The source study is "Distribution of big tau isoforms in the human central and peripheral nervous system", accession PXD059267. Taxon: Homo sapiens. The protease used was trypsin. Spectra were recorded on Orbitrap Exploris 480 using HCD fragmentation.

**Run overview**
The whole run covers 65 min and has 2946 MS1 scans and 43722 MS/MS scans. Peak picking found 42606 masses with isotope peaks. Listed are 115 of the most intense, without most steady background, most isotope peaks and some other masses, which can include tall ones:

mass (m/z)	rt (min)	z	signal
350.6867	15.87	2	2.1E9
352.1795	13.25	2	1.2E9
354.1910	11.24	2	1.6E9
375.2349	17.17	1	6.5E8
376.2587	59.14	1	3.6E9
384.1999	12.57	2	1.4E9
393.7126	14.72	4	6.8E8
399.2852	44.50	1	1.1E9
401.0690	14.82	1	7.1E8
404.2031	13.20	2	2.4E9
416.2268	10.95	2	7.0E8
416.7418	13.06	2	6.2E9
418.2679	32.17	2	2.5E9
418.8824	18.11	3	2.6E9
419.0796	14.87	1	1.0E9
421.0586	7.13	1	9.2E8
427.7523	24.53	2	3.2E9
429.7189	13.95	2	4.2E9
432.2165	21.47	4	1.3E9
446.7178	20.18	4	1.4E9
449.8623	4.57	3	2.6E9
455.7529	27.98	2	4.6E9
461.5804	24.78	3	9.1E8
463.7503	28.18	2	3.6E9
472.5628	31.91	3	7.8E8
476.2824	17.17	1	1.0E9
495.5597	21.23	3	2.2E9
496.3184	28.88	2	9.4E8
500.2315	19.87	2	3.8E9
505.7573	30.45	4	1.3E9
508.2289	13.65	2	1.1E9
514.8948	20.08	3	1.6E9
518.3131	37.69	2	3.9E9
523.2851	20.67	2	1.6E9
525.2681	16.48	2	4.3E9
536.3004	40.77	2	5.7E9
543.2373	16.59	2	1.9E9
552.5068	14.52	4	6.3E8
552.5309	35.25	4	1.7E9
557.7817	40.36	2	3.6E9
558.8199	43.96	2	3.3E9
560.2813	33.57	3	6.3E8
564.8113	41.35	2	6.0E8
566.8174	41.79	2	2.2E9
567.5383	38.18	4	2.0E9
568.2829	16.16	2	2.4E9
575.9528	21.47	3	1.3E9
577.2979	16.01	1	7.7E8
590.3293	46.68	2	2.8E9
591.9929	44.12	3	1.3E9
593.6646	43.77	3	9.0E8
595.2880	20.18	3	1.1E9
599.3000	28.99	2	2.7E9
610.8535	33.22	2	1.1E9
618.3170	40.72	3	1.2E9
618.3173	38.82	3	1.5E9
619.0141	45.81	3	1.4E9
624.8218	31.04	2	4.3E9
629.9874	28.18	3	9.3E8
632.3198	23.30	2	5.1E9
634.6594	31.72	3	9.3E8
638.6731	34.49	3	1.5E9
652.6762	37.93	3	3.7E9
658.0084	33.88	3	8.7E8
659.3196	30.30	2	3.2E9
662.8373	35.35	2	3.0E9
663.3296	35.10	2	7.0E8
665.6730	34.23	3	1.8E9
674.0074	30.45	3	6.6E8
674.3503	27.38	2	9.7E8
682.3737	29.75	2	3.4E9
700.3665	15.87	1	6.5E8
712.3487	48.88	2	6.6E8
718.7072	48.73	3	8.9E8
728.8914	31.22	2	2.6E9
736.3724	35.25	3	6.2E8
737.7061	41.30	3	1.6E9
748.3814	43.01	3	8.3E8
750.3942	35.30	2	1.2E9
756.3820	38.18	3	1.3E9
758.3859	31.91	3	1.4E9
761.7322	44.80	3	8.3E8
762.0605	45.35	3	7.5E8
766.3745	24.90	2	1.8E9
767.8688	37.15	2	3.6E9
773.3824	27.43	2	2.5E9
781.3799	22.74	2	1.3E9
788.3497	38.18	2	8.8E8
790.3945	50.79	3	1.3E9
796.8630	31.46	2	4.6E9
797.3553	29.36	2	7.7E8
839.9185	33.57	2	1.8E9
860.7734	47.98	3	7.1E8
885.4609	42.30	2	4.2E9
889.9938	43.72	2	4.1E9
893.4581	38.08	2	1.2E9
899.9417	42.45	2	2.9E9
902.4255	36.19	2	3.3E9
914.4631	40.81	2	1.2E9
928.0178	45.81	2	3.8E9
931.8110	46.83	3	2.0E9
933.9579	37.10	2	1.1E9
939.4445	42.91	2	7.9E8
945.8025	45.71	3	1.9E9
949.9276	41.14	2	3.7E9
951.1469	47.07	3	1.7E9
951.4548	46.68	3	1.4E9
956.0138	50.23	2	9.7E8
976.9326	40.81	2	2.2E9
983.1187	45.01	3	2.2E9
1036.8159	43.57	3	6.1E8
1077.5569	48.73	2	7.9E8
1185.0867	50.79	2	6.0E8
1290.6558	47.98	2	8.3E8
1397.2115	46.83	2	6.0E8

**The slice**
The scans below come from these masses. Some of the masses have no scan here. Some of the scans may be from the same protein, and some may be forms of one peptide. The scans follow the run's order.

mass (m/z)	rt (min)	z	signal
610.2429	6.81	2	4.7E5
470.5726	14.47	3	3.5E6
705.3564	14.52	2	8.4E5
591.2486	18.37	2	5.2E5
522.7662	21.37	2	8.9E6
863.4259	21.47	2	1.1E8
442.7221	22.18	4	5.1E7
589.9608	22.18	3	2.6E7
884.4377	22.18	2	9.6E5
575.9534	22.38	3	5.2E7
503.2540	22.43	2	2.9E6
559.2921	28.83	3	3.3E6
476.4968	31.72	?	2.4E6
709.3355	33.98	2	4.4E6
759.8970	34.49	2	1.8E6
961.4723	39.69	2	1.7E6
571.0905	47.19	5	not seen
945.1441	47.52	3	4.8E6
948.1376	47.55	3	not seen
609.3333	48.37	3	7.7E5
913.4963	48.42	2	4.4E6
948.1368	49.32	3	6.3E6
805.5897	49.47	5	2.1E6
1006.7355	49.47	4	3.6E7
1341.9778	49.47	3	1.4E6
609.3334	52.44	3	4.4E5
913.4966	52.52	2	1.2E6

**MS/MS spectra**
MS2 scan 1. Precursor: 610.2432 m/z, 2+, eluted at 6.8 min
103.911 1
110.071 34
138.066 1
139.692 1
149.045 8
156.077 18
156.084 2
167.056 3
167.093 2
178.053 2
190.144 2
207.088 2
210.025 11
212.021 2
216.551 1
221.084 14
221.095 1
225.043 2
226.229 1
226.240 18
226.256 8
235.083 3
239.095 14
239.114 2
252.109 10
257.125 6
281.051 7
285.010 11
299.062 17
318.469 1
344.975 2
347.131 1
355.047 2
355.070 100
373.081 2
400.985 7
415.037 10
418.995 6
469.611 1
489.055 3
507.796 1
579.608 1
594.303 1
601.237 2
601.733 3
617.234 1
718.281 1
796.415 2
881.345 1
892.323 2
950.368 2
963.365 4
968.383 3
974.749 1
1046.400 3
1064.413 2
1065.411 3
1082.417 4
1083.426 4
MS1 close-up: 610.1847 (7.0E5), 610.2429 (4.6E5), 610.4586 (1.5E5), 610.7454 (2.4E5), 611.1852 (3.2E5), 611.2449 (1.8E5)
Assigned peaks:
156.077	y1 +H
257.125	y2 +T
617.234	y5 +C(cam)EA
718.281	y6 +T
881.345	y7 +Y
968.383	y8 +S
1082.417	y9 +N
252.109	b2 +HN
892.323	b7
963.365	b8 +A
1064.413	b9 +T
138.066	y1-18
239.114	y2-18
950.368	y8-18
235.083	b2-17
1046.400	b9-18
601.237	precursor-18^2+
601.733	precursor-17^2+
110.071	H immonium
1065.411	b9 13C
1083.426	y9 13C
Interpretation: HNSYTC(cam)EATH - secure

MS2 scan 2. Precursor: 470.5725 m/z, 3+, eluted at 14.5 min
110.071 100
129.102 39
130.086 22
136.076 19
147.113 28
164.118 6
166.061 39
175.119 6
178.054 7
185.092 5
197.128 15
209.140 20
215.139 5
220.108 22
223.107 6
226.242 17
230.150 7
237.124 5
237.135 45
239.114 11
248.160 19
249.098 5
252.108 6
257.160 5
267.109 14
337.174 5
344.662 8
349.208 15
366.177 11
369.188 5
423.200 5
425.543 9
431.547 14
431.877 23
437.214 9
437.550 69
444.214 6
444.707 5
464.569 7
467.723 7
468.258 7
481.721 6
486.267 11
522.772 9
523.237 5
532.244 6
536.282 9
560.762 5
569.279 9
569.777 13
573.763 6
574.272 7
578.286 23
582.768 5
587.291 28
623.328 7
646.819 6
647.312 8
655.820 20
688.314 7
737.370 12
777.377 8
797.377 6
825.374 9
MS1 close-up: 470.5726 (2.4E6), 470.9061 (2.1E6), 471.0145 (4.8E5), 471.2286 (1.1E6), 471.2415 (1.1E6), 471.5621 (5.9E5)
Assigned peaks:
147.113	y1 +K
248.160	y2 +T
349.208	y3 +T
486.267	y4 +H
623.328	y5 +H
737.370	y6 +N
369.188	y6^2+
522.772	y9^2+ +GLH
587.291	y10^2+ +E
655.820	y11^2+ +H
437.550	y11^3+
237.135	b2 +VH
366.177	b3 +E
423.200	b4 +G
536.282	b5 +L
337.174	b6^2+ +H
129.102	y1-18
130.086	y1-17
230.150	y2-18
468.258	y4-18
578.286	y10-18^2+
646.819	y11-18^2+
647.312	y11-17^2+
209.140	a2
464.569	precursor-18^3+
239.114	int(HT)
249.098	int(HE-18)
252.108	int(HN)
267.109	int(HE)
437.214	int(HEGL)
110.071	H immonium
Interpretation: VHEGLHNHHTTK - secure

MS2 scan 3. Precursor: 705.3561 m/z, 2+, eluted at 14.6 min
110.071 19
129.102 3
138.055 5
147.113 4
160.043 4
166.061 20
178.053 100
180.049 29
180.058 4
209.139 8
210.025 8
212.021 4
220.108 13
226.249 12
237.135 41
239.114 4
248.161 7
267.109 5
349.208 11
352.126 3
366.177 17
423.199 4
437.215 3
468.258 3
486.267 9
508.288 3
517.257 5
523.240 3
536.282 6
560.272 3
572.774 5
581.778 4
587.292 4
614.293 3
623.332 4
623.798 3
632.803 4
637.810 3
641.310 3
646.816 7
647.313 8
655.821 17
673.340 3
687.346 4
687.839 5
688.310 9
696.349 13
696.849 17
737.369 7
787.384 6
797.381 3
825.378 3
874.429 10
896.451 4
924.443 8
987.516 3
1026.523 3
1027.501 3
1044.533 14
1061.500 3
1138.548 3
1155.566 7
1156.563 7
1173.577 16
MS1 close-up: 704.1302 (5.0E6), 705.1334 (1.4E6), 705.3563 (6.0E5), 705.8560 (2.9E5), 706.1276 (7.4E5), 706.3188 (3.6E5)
Same neutral mass as scan 2, at another charge and at about the same time. The peaks in common include that scan's b5, y1, y2, y3, y4, y6, y10^2+ and y11^2+.
Assigned peaks:
147.113	y1 +K
248.161	y2 +T
349.208	y3 +T
486.267	y4 +H
737.369	y6 +NH
874.429	y7 +H
987.516	y8 +L
1044.533	y9 +G
1173.577	y10 +E
587.292	y10^2+
655.821	y11^2+ +H
237.135	b2 +VH
366.177	b3 +E
423.199	b4 +G
536.282	b5 +L
673.340	b6 +H
787.384	b7 +N
924.443	b8 +H
1061.500	b9 +H
581.778	b10^2+ +T
129.102	y1-18
468.258	y4-18
1026.523	y9-18
1027.501	y9-17
1155.566	y10-18
646.816	y11-18^2+
647.313	y11-17^2+
572.774	b10-18^2+
209.139	a2
508.288	a5
896.451	a8
696.349	precursor-18^2+
696.849	precursor-17^2+
239.114	int(HT)
267.109	int(HE)
437.215	int(HEGL)
110.071	H immonium
1156.563	y10-18 13C
Interpretation: VHEGLHNHHTTK - secure

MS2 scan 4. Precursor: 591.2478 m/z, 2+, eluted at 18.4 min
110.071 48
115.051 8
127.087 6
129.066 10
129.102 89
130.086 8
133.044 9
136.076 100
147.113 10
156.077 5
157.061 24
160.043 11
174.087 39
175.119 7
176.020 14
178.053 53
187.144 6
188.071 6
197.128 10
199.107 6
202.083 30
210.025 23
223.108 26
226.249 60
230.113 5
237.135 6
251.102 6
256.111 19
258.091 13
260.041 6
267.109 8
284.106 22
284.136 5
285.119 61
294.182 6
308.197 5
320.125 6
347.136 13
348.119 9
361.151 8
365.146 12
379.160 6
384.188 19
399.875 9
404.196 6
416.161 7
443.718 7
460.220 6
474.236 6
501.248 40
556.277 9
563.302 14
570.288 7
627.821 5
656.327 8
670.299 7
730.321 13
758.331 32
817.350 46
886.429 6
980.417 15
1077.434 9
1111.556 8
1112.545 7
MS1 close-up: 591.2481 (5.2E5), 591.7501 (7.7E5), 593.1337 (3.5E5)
Assigned peaks:
285.119	y2 +HE
384.188	y3 +V
570.288	y5 +SV
730.321	y6 +C(cam)
817.350	y7 +S
980.417	y8 +Y
202.083	b2 +NS
365.146	b3 +Y
267.109	y2-18
347.136	b3-18
348.119	b3-17
174.087	a2
110.071	H immonium
133.044	C(cam) immonium
136.076	Y immonium
Interpretation: NSYSC(cam)SVVHE - secure

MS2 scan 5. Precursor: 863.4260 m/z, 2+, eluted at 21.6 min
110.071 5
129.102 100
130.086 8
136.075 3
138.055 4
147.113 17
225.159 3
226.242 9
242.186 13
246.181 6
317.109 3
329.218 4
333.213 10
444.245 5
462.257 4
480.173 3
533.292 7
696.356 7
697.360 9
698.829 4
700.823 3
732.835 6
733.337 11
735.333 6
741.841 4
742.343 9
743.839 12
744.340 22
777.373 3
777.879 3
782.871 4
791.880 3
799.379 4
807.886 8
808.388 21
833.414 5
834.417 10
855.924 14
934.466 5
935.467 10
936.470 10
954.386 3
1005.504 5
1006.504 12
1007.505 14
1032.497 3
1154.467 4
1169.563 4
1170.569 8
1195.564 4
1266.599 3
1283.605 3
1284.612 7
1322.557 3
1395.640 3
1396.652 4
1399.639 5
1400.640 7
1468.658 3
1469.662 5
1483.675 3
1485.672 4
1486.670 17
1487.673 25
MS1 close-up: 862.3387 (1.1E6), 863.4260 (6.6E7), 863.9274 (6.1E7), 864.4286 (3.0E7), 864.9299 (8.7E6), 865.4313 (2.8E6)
Assigned peaks:
147.113	y1 +K
246.181	y2 +V
333.213	y3 +S
462.257	y4 +E
533.292	y5 +A
696.356	y6 +Y
833.414	y7 +H
934.466	y8 +T
1005.504	y9 +A
1396.652	y12 +NNY
698.829	y12^2+
1483.675	y13 +S
742.343	y13^2+
242.186	b2 +LK
329.218	b3 +S
129.102	y1-18
130.086	y1-17
444.245	y4-18
733.337	y13-18^2+
225.159	b2-17
110.071	H immonium
136.075	Y immonium
697.360	y6 13C
834.417	y7 13C
935.467	y8 13C
936.470	y8 13C2
1006.504	y9 13C
1007.505	y9 13C2
Interpretation: LKSNNYATHYAESVK picked at isotope +1 - favoured

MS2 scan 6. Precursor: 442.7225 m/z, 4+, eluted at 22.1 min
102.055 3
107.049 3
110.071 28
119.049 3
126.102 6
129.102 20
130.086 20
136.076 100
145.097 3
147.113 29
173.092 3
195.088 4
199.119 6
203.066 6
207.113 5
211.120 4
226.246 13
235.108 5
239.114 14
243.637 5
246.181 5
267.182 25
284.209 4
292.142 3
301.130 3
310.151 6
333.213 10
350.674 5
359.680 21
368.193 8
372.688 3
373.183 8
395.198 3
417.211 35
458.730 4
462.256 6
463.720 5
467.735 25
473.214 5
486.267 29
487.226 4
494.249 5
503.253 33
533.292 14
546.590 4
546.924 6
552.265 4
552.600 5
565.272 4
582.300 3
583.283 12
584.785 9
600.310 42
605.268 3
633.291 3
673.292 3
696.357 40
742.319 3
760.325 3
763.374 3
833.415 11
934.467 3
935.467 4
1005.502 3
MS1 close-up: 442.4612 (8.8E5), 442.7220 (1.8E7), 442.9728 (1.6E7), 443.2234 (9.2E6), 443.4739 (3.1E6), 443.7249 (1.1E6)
Assigned peaks:
147.113	y1 +K
246.181	y2 +V
333.213	y3 +S
462.256	y4 +E
533.292	y5 +A
696.357	y6 +Y
833.415	y7 +H
417.211	y7^2+
934.467	y8 +T
467.735	y8^2+
1005.502	y9 +A
503.253	y9^2+
584.785	y10^2+ +Y
486.267	b4
243.637	b4^2+
600.310	b5 +N
763.374	b6 +Y
935.467	b8 +AT
130.086	y1-17
458.730	y8-18^2+
494.249	y9-18^2+
633.291	y11-17^2+
267.182	b2-18
582.300	b5-18
583.283	b5-17
292.142	b5-17^2+
373.183	b6-18^2+
129.102	a1
145.097	int(AT-28)
173.092	int(AT)
207.113	int(YA-28)
211.120	int(TH-28)
235.108	int(YA)
239.114	int(TH)
301.130	int(HY)
310.151	int(ATH)
473.214	int(YATH)
102.055	E immonium
110.071	H immonium
136.076	Y immonium
Interpretation: (carb)-LKSNNYATHYAESVK - probable

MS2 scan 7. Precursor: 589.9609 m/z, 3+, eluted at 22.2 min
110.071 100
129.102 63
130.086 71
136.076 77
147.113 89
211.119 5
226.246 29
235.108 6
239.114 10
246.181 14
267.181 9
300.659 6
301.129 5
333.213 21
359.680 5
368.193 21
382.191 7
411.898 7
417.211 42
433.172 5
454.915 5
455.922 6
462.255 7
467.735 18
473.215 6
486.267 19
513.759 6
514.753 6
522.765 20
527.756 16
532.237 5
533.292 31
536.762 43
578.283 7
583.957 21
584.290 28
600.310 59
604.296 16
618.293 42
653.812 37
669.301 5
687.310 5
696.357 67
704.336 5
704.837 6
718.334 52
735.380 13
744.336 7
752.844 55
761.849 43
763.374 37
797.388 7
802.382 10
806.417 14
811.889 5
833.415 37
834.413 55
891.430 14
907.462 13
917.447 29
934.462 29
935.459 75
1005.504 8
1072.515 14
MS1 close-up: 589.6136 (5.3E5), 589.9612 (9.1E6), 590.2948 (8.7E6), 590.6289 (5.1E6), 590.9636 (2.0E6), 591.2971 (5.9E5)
Same neutral mass as scan 6, at another charge and at about the same time. Shared peaks include scan 6's y4, y5, y6, y7, y7^2+, y8, y8^2+ and y9.
Assigned peaks:
147.113	y1 +K
246.181	y2 +V
333.213	y3 +S
462.255	y4 +E
533.292	y5 +A
696.357	y6 +Y
833.415	y7 +H
417.211	y7^2+
934.462	y8 +T
467.735	y8^2+
1005.504	y9 +A
486.267	b4
600.310	b5 +N
300.659	b5^2+
763.374	b6 +Y
382.191	b6^2+
834.413	b7 +A
935.459	b8 +T
1072.515	b9 +H
536.762	b9^2+
618.293	b10^2+ +Y
653.812	b11^2+ +A
718.334	b12^2+ +E
761.849	b13^2+ +S
130.086	y1-17
797.388	y14-18^2+
267.181	b2-18
917.447	b8-18
527.756	b9-18^2+
752.844	b13-18^2+
802.382	b14-18^2+
129.102	a1
735.380	a6
806.417	a7
907.462	a8
583.957	precursor-18^3+
584.290	precursor-17^3+
211.119	int(TH-28)
235.108	int(YA)
239.114	int(TH)
301.129	int(HY)
473.215	int(YATH)
110.071	H immonium
136.076	Y immonium
Interpretation: (carb)-LKSNNYATHYAESVK - probable

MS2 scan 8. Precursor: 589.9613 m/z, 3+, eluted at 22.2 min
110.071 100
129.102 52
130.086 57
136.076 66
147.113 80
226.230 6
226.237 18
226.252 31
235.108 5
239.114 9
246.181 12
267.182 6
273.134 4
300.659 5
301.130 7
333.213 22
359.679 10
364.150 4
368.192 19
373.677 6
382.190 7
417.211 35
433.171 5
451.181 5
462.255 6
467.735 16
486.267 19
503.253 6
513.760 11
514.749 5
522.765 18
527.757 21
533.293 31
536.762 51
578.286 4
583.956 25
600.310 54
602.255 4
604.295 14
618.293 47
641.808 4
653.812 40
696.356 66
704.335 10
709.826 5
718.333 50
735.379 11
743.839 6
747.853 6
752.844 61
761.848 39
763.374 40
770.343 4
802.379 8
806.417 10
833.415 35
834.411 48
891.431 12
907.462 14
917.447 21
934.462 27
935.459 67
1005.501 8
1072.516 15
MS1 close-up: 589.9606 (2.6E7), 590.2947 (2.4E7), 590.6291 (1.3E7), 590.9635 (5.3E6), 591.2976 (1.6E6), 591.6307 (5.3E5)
Same neutral mass as scan 6, in a different charge state and at about the same time. The peaks in common include that scan's y5, y6, y7, y7^2+, y8, y8^2+, y9 and y9^2+.
Assigned peaks:
147.113	y1 +K
246.181	y2 +V
333.213	y3 +S
462.255	y4 +E
533.293	y5 +A
696.356	y6 +Y
833.415	y7 +H
417.211	y7^2+
934.462	y8 +T
467.735	y8^2+
1005.501	y9 +A
503.253	y9^2+
641.808	y11^2+ +NY
486.267	b4
600.310	b5 +N
300.659	b5^2+
763.374	b6 +Y
382.190	b6^2+
834.411	b7 +A
935.459	b8 +T
1072.516	b9 +H
536.762	b9^2+
618.293	b10^2+ +Y
653.812	b11^2+ +A
718.333	b12^2+ +E
761.848	b13^2+ +S
130.086	y1-17
267.182	b2-18
373.677	b6-17^2+
917.447	b8-18
527.757	b9-18^2+
709.826	b12-17^2+
752.844	b13-18^2+
802.379	b14-18^2+
129.102	a1
735.379	a6
806.417	a7
907.462	a8
583.956	precursor-18^3+
235.108	int(YA)
239.114	int(TH)
273.134	int(HY-28)
301.130	int(HY)
364.150	int(YAE)
451.181	int(YAES)
110.071	H immonium
136.076	Y immonium
Interpretation: (carb)-LKSNNYATHYAESVK - probable

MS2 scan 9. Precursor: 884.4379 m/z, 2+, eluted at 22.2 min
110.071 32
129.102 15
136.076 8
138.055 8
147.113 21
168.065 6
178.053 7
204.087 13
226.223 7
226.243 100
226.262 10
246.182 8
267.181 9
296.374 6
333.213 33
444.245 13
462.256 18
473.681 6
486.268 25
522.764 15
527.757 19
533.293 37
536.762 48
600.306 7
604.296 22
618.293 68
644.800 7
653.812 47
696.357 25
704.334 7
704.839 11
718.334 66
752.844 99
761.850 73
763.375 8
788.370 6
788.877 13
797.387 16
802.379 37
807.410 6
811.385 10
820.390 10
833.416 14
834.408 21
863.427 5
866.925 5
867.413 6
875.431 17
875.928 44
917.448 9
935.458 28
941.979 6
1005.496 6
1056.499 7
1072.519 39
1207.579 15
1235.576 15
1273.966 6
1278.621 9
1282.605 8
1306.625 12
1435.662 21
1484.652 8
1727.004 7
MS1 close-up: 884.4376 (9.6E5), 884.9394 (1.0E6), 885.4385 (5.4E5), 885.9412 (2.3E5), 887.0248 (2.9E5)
The same neutral mass as scan 6, in a different charge state and at about the same time. The peaks in common include scan 6's y1, y2, y3, y4, y5, y6, y7 and y9.
Assigned peaks:
147.113	y1 +K
246.182	y2 +V
333.213	y3 +S
462.256	y4 +E
533.293	y5 +A
696.357	y6 +Y
833.416	y7 +H
1005.496	y9 +AT
1282.605	y11 +NY
486.268	b4
600.306	b5 +N
763.375	b6 +Y
834.408	b7 +A
935.458	b8 +T
1072.519	b9 +H
536.762	b9^2+
1235.576	b10 +Y
618.293	b10^2+
1306.625	b11 +A
653.812	b11^2+
1435.662	b12 +E
718.334	b12^2+
761.850	b13^2+ +S
811.385	b14^2+ +V
444.245	y4-18
797.387	y14-18^2+
267.181	b2-18
917.448	b8-18
527.757	b9-18^2+
752.844	b13-18^2+
802.379	b14-18^2+
129.102	a1
1207.579	a10
1278.621	a11
875.431	precursor-18^2+
875.928	precursor-17^2+
110.071	H immonium
136.076	Y immonium
Interpretation: (carb)-LKSNNYATHYAESVK - probable

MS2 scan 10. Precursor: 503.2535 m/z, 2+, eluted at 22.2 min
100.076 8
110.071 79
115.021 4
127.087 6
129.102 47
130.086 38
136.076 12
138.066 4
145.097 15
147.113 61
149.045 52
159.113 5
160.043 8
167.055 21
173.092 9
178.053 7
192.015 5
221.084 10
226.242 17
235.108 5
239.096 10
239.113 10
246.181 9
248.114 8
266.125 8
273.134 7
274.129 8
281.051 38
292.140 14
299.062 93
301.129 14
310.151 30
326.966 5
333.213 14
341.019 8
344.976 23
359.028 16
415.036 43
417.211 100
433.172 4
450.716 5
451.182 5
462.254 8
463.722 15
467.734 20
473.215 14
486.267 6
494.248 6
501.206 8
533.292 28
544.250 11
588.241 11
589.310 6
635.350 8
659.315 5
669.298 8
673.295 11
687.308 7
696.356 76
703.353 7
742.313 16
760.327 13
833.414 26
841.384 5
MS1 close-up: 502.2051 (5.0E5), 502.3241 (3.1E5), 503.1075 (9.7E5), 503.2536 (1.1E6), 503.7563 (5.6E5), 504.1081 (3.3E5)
Relative to scan 7, this peptide measures about 762.37 Da lighter. Shared peaks include that scan's y2, y3, y4, y5, y6, y7, y7^2+ and y8^2+. Shifted by that mass: scan 7's b8 to 173.092 (b2 here), b9 to 310.151 (b3 here).
Assigned peaks:
147.113	y1 +K
246.181	y2 +V
333.213	y3 +S
462.254	y4 +E
533.292	y5 +A
696.356	y6 +Y
833.414	y7 +H
417.211	y7^2+
467.734	y8^2+ +T
173.092	b2 +AT
310.151	b3 +H
473.215	b4 +Y
544.250	b5 +A
673.295	b6 +E
760.327	b7 +S
129.102	y1-18
130.086	y1-17
292.140	b3-18
742.313	b7-18
841.384	b8-18
145.097	a2
494.248	precursor-18^2+
235.108	int(YA)
239.113	int(TH)
273.134	int(HY-28)
301.129	int(HY)
451.182	int(YAES)
501.206	int(HYAE)
110.071	H immonium
136.076	Y immonium
Interpretation: ATHYAESVK - secure

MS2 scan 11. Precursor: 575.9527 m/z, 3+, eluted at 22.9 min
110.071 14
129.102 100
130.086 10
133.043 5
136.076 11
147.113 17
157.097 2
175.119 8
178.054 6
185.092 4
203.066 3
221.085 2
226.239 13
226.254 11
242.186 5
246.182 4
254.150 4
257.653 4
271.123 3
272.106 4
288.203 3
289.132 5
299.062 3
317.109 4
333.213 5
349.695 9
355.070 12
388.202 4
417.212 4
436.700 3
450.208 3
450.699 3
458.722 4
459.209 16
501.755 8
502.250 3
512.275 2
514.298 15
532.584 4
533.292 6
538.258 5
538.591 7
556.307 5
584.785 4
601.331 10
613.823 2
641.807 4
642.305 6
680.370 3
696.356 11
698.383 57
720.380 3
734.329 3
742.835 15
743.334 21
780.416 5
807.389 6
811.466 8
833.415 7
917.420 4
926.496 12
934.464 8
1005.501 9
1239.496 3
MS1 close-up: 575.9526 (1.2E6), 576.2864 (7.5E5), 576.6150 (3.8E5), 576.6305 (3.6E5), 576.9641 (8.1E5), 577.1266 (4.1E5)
Relative to scan 7, the neutral mass is about 42.02 Da lighter. Shared peaks include that scan's y2, y3, y5, y6, y7, y7^2+, y8 and y9.
Assigned peaks:
147.113	y1 +K
246.182	y2 +V
333.213	y3 +S
533.292	y5 +AE
696.356	y6 +Y
833.415	y7 +H
417.212	y7^2+
934.464	y8 +T
1005.501	y9 +A
584.785	y10^2+ +Y
641.807	y11^2+ +N
742.835	y13^2+ +SN(deam)
538.258	y14^3+ +K
242.186	b2 +LK
129.102	y1-18
130.086	y1-17
734.329	y13-17^2+
317.109	int(SN(deam)N)
110.071	H immonium
136.076	Y immonium
538.591	y14^3+ 13C
743.334	y13^2+ 13C
Interpretation: LKSN(deam)NYATHYAESVK - favoured / LKSNN(deam)YATHYAESVK - outside chance
Same sequence; the site is what is uncertain.

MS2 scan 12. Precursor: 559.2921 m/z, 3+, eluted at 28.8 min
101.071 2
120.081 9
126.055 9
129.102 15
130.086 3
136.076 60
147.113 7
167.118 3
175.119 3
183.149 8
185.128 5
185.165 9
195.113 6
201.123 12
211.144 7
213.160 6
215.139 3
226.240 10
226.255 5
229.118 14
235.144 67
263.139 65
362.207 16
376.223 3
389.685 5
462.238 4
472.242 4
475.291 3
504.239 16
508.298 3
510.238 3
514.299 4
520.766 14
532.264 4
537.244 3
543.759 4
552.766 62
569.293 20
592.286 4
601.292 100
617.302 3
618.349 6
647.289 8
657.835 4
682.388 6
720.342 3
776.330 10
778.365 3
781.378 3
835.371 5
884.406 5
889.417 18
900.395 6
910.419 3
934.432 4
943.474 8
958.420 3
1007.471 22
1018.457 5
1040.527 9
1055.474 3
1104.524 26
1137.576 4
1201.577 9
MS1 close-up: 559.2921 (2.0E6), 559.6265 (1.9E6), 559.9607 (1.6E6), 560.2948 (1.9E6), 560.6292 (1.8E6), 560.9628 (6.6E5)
Assigned peaks:
147.113	y1 +K
781.378	y6
910.419	y7 +E
1007.471	y8 +P
504.239	y8^2+
1104.524	y9 +P
552.766	y9^2+
1201.577	y10 +P
601.292	y10^2+
657.835	y11^2+ +L
263.139	b2 +VY
362.207	b3 +V
475.291	b4 +L
129.102	y1-18
130.086	y1-17
943.474	y8-64
472.242	y8-64^2+
1040.527	y9-64
520.766	y9-64^2+
543.759	y9-18^2+
1137.576	y10-64
569.293	y10-64^2+
592.286	y10-18^2+
235.144	a2
167.118	int(PP-28)
183.149	int(LP-28)
185.165	int(VL-28)
195.113	int(PP)
211.144	int(LP)
213.160	int(VL)
376.223	int(YVL)
136.076	Y immonium
Interpretation: VYVLPPPEEEM(ox)TKK - secure

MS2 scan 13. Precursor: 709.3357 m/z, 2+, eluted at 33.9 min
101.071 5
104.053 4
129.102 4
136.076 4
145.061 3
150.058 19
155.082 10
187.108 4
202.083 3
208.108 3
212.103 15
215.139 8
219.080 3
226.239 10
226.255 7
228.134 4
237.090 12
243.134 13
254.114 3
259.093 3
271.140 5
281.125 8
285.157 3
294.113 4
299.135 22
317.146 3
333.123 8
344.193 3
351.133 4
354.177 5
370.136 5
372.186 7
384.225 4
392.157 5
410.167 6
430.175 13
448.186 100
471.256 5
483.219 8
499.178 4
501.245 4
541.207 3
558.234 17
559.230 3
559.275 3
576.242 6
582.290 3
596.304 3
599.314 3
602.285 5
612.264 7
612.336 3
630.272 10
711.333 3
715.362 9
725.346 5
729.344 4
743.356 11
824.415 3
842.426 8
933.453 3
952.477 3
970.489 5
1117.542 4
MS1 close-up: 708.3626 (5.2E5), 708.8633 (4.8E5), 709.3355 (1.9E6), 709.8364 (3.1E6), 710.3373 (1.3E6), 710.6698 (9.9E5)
Assigned peaks:
150.058	y1 +M
237.090	y2 +S
294.113	y3 +G
351.133	y4 +G
448.186	y5 +P
576.242	y6 +Q
243.134	b2 +LE
630.272	b7
743.356	b8 +L
842.426	b9 +V
970.489	b10 +Q
219.080	y2-18
333.123	y4-18
430.175	y5-18
558.234	y6-18
612.264	b7-18
725.346	b8-18
824.415	b9-18
952.477	b10-18
215.139	a2
715.362	a8
145.061	int(SG)
155.082	int(PG)
202.083	int(SGG)
212.103	int(PGG)
228.134	int(VQ)
259.093	int(EE)
285.157	int(GGGL)
299.135	int(PGGS)
101.071	Q immonium
104.053	M immonium
Interpretation: LEESGGGLVQPGGSM - secure

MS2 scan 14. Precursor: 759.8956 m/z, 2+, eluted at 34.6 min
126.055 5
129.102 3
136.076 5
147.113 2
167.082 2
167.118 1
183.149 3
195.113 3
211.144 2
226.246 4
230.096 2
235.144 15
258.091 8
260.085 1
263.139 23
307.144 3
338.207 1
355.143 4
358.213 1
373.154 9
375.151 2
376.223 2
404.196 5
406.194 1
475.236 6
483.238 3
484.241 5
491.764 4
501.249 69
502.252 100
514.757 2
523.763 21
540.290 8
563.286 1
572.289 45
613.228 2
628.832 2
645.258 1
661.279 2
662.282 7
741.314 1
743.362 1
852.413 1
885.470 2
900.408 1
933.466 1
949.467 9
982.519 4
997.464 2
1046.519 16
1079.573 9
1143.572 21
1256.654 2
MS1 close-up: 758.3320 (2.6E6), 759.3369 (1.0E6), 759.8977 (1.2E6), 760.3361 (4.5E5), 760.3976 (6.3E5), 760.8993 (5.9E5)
Assigned peaks:
147.113	y1 +K
852.413	y7
949.467	y8 +P
475.236	y8^2+
1046.519	y9 +P
523.763	y9^2+
1143.572	y10 +P
572.289	y10^2+
1256.654	y11 +L
628.832	y11^2+
263.139	b2 +YV
376.223	b3 +L
129.102	y1-18
885.470	y8-64
982.519	y9-64
491.764	y9-64^2+
514.757	y9-18^2+
1079.573	y10-64
540.290	y10-64^2+
563.286	y10-18^2+
358.213	b3-18
235.144	a2
136.076	Y immonium
Interpretation: YVLPPPAEEM(ox)TKK - secure

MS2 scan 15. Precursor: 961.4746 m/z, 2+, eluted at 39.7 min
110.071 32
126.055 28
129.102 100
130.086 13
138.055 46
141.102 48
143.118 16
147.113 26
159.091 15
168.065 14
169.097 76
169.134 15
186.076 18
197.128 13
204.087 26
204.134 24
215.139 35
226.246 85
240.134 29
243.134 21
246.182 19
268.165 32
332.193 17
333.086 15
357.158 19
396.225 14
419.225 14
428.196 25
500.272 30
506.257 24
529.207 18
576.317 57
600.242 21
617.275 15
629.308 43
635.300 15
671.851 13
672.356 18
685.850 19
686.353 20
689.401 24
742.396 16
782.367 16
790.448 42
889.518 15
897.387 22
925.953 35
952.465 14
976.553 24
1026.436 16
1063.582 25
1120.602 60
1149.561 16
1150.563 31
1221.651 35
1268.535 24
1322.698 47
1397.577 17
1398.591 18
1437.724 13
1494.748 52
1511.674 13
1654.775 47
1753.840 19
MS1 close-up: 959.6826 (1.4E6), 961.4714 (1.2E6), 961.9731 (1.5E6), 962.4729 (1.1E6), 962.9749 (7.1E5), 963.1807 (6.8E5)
Assigned peaks:
147.113	y1 +K
246.182	y2 +V
576.317	y5 +GC(cam)L
689.401	y6 +L
790.448	y7 +T
889.518	y8 +V
976.553	y9 +S
1063.582	y10 +S
1120.602	y11 +G
1221.651	y12 +T
1322.698	y13 +T
1437.724	y14 +D
1494.748	y15 +G
1654.775	y16 +C(cam)
1753.840	y17 +V
925.953	y18^2+ +P
169.097	b2 +AP
268.165	b3 +V
428.196	b4 +C(cam)
600.242	b6 +GD
129.102	y1-18
130.086	y1-17
141.102	a2
952.465	precursor-18^2+
169.134	int(PV-28)
197.128	int(PV)
215.139	int(TL)
333.086	int(C(cam)GD)
357.158	int(PVC(cam))
529.207	int(PVC(cam)GD)
Interpretation: APVC(cam)GDTTGSSVTLGC(cam)LVK - secure

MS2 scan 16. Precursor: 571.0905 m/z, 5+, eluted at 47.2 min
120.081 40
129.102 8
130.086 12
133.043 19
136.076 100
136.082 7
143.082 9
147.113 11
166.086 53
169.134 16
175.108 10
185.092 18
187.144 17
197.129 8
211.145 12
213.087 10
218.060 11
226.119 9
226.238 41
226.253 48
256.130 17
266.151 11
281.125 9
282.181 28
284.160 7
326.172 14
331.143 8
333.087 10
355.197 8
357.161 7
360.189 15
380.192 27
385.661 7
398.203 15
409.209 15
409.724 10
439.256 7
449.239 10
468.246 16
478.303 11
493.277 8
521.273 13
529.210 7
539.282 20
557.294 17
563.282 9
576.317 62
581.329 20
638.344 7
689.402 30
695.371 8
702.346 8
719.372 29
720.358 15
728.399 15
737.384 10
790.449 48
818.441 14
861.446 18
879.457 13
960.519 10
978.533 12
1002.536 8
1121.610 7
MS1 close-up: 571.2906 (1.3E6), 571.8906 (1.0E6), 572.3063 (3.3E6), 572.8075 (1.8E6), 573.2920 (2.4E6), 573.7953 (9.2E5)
Against scan 15, the neutral mass is about 929.48 Da heavier. The peaks in common include scan 15's y1, y5, y6 and y7.
Assigned peaks:
147.113	y1 +K
576.317	y5
689.402	y6 +L
790.449	y7 +T
719.372	y14^2+
557.294	b6
720.358	b7 +Y
129.102	y1-18
130.086	y1-17
185.092	b2-18
256.130	b3-18
539.282	b6-18
702.346	b7-18
175.108	a2
266.151	int(PSV-18)
282.181	int(PLA)
284.160	int(PSV)
331.143	int(LGC(cam))
333.087	int(C(cam)GD)
355.197	int(APSV)
357.161	int(PVC(cam))
478.303	int(PLAPV)
529.210	int(PVC(cam)GD)
133.043	C(cam) immonium
136.076	Y immonium
Interpretation: TTAPSVYPLAPVC(cam)GDTTGSSVTLGC(cam)LVK - probable

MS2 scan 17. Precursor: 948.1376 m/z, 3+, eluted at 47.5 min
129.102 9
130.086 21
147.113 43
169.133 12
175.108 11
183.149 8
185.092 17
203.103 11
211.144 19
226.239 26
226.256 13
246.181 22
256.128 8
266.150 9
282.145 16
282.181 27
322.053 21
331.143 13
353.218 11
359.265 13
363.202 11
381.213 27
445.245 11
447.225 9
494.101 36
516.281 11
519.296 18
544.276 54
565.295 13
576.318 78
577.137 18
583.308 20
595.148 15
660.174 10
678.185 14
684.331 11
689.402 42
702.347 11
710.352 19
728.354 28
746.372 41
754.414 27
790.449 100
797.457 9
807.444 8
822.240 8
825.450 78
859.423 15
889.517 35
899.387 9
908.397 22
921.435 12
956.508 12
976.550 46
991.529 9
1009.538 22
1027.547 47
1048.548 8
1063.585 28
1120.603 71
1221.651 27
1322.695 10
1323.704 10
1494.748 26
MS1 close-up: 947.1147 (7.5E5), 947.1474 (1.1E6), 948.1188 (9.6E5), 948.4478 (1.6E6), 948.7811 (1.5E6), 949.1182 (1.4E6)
Compared with scan 16, the neutral mass is about 9.03 Da lighter. Recurring here: scan 16's y1, y5, y6 and y7.
Assigned peaks:
147.113	y1 +K
246.181	y2 +V
359.265	y3 +L
519.296	y4 +C(cam)
576.318	y5 +G
689.402	y6 +L
790.449	y7 +T
889.517	y8 +V
976.550	y9 +S
1063.585	y10 +S
1120.603	y11 +G
1221.651	y12 +T
1322.695	y13 +T
1494.748	y15 +GD
921.435	y18^2+ +PVC(triox)
203.103	b2 +TT
129.102	y1-18
130.086	y1-17
185.092	b2-18
256.128	b3-18
702.347	b7-18
175.108	a2
183.149	int(PL-28)
211.144	int(PL)
282.181	int(PLA)
331.143	int(LGC(cam))
445.245	int(YPLA)
447.225	int(PSVY)
544.276	int(PSVYP)
1323.704	y13 13C
Interpretation: TTAPSVYPLAPVC(triox)GDTTGSSVTLGC(cam)LVK - probable

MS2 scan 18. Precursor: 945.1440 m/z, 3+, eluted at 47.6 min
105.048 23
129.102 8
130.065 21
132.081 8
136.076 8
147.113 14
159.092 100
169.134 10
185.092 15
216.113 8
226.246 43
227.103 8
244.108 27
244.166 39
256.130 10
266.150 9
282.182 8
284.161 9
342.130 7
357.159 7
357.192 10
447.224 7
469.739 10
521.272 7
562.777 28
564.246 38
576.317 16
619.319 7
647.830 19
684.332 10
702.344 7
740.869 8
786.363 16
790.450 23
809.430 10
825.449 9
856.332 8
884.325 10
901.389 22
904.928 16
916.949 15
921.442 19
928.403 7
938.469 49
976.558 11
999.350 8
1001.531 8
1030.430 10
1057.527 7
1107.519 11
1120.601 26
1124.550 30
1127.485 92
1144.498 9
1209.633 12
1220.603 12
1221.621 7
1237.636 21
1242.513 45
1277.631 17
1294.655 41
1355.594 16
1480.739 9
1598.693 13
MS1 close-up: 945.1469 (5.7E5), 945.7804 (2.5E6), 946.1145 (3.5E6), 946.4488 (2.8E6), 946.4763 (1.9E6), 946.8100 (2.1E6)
Assigned peaks:
147.113	y1 +K
576.317	y5
790.450	y7 +TL
976.558	y9 +SV
1120.601	y11 +GS
916.949	y18^2+
1057.527	y21^2+ +PLA
1001.531	b10
129.102	y1-18
185.092	b2-18
256.130	b3-18
702.344	b7-18
136.076	Y immonium
Interpretation: TTAPSVYPLAPVC(cam)GDT(-h2o)TGSSVTLGC(cam)LVK - outside chance / TTAPSVYPLAPVC(cam)GD(-h2o)TTGSSVTLGC(cam)LVK - outside chance / TTAPSVYPLAPVC(cam)GDTT(-h2o)GSSVTLGC(cam)LVK - outside chance
Same sequence; the site is what is uncertain.

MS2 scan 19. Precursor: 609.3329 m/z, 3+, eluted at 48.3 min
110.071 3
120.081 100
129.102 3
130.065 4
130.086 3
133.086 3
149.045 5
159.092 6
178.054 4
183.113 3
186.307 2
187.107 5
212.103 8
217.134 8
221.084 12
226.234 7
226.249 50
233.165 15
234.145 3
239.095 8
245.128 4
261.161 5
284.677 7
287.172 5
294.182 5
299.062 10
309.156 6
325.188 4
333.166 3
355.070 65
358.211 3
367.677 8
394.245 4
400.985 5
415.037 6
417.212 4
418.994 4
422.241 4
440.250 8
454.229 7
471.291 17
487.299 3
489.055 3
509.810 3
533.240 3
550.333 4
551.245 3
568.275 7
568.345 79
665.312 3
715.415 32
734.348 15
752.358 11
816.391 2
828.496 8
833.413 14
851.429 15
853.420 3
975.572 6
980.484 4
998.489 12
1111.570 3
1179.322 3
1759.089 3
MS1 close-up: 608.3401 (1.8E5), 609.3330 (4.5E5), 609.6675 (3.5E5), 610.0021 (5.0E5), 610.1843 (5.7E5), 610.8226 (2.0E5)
Assigned peaks:
471.291	y4
568.345	y5 +P
284.677	y5^2+
715.415	y6 +F
358.211	y6^2+
828.496	y7 +I
975.572	y8 +F
212.103	b2 +PN
325.188	b3 +L
454.229	b4 +E
568.275	b6 +GG
752.358	b8 +PS
851.429	b9 +V
998.489	b10 +F
1111.570	b11 +I
129.102	y1-18
130.086	y1-17
551.245	b6-17
734.348	b8-18
833.413	b9-18
980.484	b10-18
187.107	int(SV)
217.134	int(FP-28)
233.165	int(FI-28)
245.128	int(FP)
261.161	int(FI)
309.156	int(PPN)
422.241	int(PPNI)
120.081	F immonium
Interpretation: PNLEGGPSVFIFPPNIK - secure

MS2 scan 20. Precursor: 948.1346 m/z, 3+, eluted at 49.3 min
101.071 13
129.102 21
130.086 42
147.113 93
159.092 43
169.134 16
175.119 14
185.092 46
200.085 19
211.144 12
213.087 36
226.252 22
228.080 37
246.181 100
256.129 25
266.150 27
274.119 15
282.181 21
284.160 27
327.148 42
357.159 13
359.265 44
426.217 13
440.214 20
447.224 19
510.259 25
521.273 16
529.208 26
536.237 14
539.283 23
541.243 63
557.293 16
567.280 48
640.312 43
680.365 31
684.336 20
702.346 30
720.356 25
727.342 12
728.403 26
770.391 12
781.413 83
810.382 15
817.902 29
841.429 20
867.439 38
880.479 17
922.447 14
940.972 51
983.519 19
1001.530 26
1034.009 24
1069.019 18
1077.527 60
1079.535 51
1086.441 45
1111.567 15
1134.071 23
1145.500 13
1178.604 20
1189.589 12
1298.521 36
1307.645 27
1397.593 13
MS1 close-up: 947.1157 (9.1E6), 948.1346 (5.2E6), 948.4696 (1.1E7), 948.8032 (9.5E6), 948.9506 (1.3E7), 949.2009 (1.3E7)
Assigned peaks:
147.113	y1 +K
246.181	y2 +V
359.265	y3 +L
510.259	y4 +C(triox)
567.280	y5 +G
680.365	y6 +L
781.413	y7 +T
880.479	y8 +V
1111.567	y11 +GSS
557.293	b6
720.356	b7 +Y
1001.530	b10 +PLA
129.102	y1-18
130.086	y1-17
185.092	b2-18
256.129	b3-18
440.214	b5-18
539.283	b6-18
702.346	b7-18
983.519	b10-18
266.150	int(PSV-18)
282.181	int(PLA)
284.160	int(PSV)
357.159	int(PVC(cam))
447.224	int(PSVY)
529.208	int(PVC(cam)GD)
Interpretation: TTAPSVYPLAPVC(cam)GDTTGSSVTLGC(triox)LVK - uncertain

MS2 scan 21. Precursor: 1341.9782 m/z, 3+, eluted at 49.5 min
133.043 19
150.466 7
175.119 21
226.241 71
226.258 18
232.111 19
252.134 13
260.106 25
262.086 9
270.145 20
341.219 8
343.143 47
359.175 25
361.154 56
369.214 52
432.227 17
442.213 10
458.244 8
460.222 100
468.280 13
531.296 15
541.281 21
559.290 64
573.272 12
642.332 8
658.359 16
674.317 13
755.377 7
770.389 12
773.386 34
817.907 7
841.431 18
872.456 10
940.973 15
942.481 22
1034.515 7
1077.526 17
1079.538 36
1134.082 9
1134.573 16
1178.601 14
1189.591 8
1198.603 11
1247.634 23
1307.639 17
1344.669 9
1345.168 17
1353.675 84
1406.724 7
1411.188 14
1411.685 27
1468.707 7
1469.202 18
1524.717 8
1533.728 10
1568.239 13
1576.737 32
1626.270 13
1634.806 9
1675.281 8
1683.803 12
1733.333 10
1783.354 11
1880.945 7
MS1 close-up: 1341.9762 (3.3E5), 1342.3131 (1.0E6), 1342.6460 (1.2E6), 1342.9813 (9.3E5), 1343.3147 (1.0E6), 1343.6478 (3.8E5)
Assigned peaks:
175.119	y1 +R
541.281	y4 +QTH
642.332	y5 +T
770.389	y6 +Q
841.431	y7 +A
942.481	y8 +T
1079.538	y9 +H
1178.601	y10 +V
1307.639	y11 +E
1406.724	y12 +V
1634.806	y14 +NN
817.907	y14^2+
1880.945	y16 +FV
940.973	y16^2+
1077.526	y18^2+ +SW
1134.082	y19^2+ +I
1247.634	y21^2+ +VQ
1353.675	y23^2+ +PD
1411.188	y24^2+ +D
1468.707	y25^2+ +D
1576.737	y27^2+ +SE
1626.270	y28^2+ +V
1683.803	y29^2+ +D
1733.333	y30^2+ +V
361.154	b3 +VTC(cam)
460.222	b4 +V
559.290	b5 +V
658.359	b6 +V
773.386	b7 +D
872.456	b8 +V
1189.591	y20-17^2+
1344.669	y23-18^2+
1345.168	y23-17^2+
1524.717	y26-17^2+
1568.239	y27-17^2+
1675.281	y29-17^2+
343.143	b3-18
442.213	b4-18
755.377	b7-18
432.227	a4
531.296	a5
232.111	int(C(cam)V-28)
260.106	int(C(cam)V)
262.086	int(TC(cam))
341.219	int(VQI)
359.175	int(C(cam)VV)
458.244	int(C(cam)VVV)
133.043	C(cam) immonium
1411.685	y24^2+ 13C
1469.202	y25^2+ 13C
Interpretation: VTC(cam)VVVDVSEDDPDVQISWFVNNVEVHTAQTQTHR - secure

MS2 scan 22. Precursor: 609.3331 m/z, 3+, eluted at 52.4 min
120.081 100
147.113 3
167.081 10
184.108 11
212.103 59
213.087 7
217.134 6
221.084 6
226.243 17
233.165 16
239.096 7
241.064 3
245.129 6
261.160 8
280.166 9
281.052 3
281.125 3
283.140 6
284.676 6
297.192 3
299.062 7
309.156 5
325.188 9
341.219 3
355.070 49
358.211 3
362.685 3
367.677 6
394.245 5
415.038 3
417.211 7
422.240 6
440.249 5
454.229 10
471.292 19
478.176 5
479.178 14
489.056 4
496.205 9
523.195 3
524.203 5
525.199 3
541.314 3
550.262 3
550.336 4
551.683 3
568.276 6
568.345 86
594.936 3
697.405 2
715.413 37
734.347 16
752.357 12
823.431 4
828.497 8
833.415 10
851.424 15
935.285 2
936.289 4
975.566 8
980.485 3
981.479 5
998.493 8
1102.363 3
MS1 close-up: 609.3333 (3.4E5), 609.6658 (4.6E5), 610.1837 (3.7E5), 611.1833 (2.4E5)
The same precursor as scan 19, but 4 min later. Shared peaks include that scan's b10, y4, y5, y5^2+, y6, y6^2+, y7 and y8.
Assigned peaks:
147.113	y1 +K
471.292	y4 +PNI
568.345	y5 +P
284.676	y5^2+
715.413	y6 +F
358.211	y6^2+
828.497	y7 +I
975.566	y8 +F
212.103	b2 +PN
325.188	b3 +L
454.229	b4 +E
568.276	b6 +GG
752.357	b8 +PS
851.424	b9 +V
998.493	b10 +F
550.262	b6-18
734.347	b8-18
833.415	b9-18
980.485	b10-18
184.108	a2
297.192	a3
823.431	a9
217.134	int(FP-28)
233.165	int(FI-28)
245.129	int(FP)
261.160	int(FI)
309.156	int(PPN)
422.240	int(PPNI)
120.081	F immonium
Interpretation: PNLEGGPSVFIFPPNIK - secure

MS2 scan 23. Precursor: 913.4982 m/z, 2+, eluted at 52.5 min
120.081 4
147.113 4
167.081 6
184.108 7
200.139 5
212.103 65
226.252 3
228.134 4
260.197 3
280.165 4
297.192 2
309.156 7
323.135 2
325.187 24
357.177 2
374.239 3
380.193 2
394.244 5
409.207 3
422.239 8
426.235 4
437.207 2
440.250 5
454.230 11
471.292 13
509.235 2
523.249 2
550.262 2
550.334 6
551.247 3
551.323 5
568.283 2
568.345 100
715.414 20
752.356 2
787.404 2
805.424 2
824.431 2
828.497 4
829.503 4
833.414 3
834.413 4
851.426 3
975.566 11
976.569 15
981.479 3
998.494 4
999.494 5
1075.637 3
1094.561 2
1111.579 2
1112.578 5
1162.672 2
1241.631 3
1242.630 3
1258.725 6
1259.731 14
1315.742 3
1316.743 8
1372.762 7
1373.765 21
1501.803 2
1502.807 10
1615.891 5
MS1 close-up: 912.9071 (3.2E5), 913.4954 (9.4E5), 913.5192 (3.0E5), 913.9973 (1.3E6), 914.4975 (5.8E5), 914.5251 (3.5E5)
Same neutral mass as scan 22, at another charge and at about the same time. Recurring here: that scan's b9, b10, y1, y4, y5, y6, y7 and y8.
Assigned peaks:
147.113	y1 +K
260.197	y2 +I
374.239	y3 +N
471.292	y4 +P
568.345	y5 +P
715.414	y6 +F
828.497	y7 +I
975.566	y8 +F
1258.725	y11 +PSV
1315.742	y12 +G
1372.762	y13 +G
1501.803	y14 +E
212.103	b2 +PN
325.187	b3 +L
454.230	b4 +E
752.356	b8
851.426	b9 +V
998.494	b10 +F
1111.579	b11 +I
551.323	y5-17
437.207	b4-17
550.262	b6-18
551.247	b6-17
833.414	b9-18
1094.561	b11-17
184.108	a2
297.192	a3
426.235	a4
200.139	int(NL-28)
228.134	int(NL)
309.156	int(PPN)
357.177	int(NLE)
422.239	int(PPNI)
120.081	F immonium
999.494	b10 13C
Interpretation: PNLEGGPSVFIFPPNIK - secure

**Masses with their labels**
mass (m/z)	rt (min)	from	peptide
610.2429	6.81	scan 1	HNSYTC(cam)EATH
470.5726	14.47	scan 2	VHEGLHNHHTTK
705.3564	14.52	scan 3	VHEGLHNHHTTK
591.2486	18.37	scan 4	NSYSC(cam)SVVHE
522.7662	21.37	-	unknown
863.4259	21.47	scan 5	LKSNNYATHYAESVK picked at isotope +1 (uncertain)
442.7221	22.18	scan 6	(carb)-LKSNNYATHYAESVK
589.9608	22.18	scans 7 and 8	(carb)-LKSNNYATHYAESVK
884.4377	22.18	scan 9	(carb)-LKSNNYATHYAESVK
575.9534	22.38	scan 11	LKSN(deam)NYATHYAESVK (site uncertain)
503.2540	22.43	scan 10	ATHYAESVK
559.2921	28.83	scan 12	VYVLPPPEEEM(ox)TKK
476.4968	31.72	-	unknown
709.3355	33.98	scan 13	LEESGGGLVQPGGSM
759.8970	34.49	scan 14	YVLPPPAEEM(ox)TKK
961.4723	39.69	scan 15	APVC(cam)GDTTGSSVTLGC(cam)LVK
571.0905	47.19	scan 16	TTAPSVYPLAPVC(cam)GDTTGSSVTLGC(cam)LVK
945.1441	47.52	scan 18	TTAPSVYPLAPVC(cam)GDT(-h2o)TGSSVTLGC(cam)LVK (only a guess)
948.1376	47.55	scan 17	TTAPSVYPLAPVC(triox)GDTTGSSVTLGC(cam)LVK
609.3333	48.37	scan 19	PNLEGGPSVFIFPPNIK
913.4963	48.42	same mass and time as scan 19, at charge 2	PNLEGGPSVFIFPPNIK
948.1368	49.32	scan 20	TTAPSVYPLAPVC(cam)GDTTGSSVTLGC(triox)LVK (only a guess)
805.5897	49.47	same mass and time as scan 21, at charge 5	VTC(cam)VVVDVSEDDPDVQISWFVNNVEVHTAQTQTHR
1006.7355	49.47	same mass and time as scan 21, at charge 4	VTC(cam)VVVDVSEDDPDVQISWFVNNVEVHTAQTQTHR
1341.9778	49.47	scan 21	VTC(cam)VVVDVSEDDPDVQISWFVNNVEVHTAQTQTHR
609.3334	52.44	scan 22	PNLEGGPSVFIFPPNIK
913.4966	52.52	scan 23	PNLEGGPSVFIFPPNIK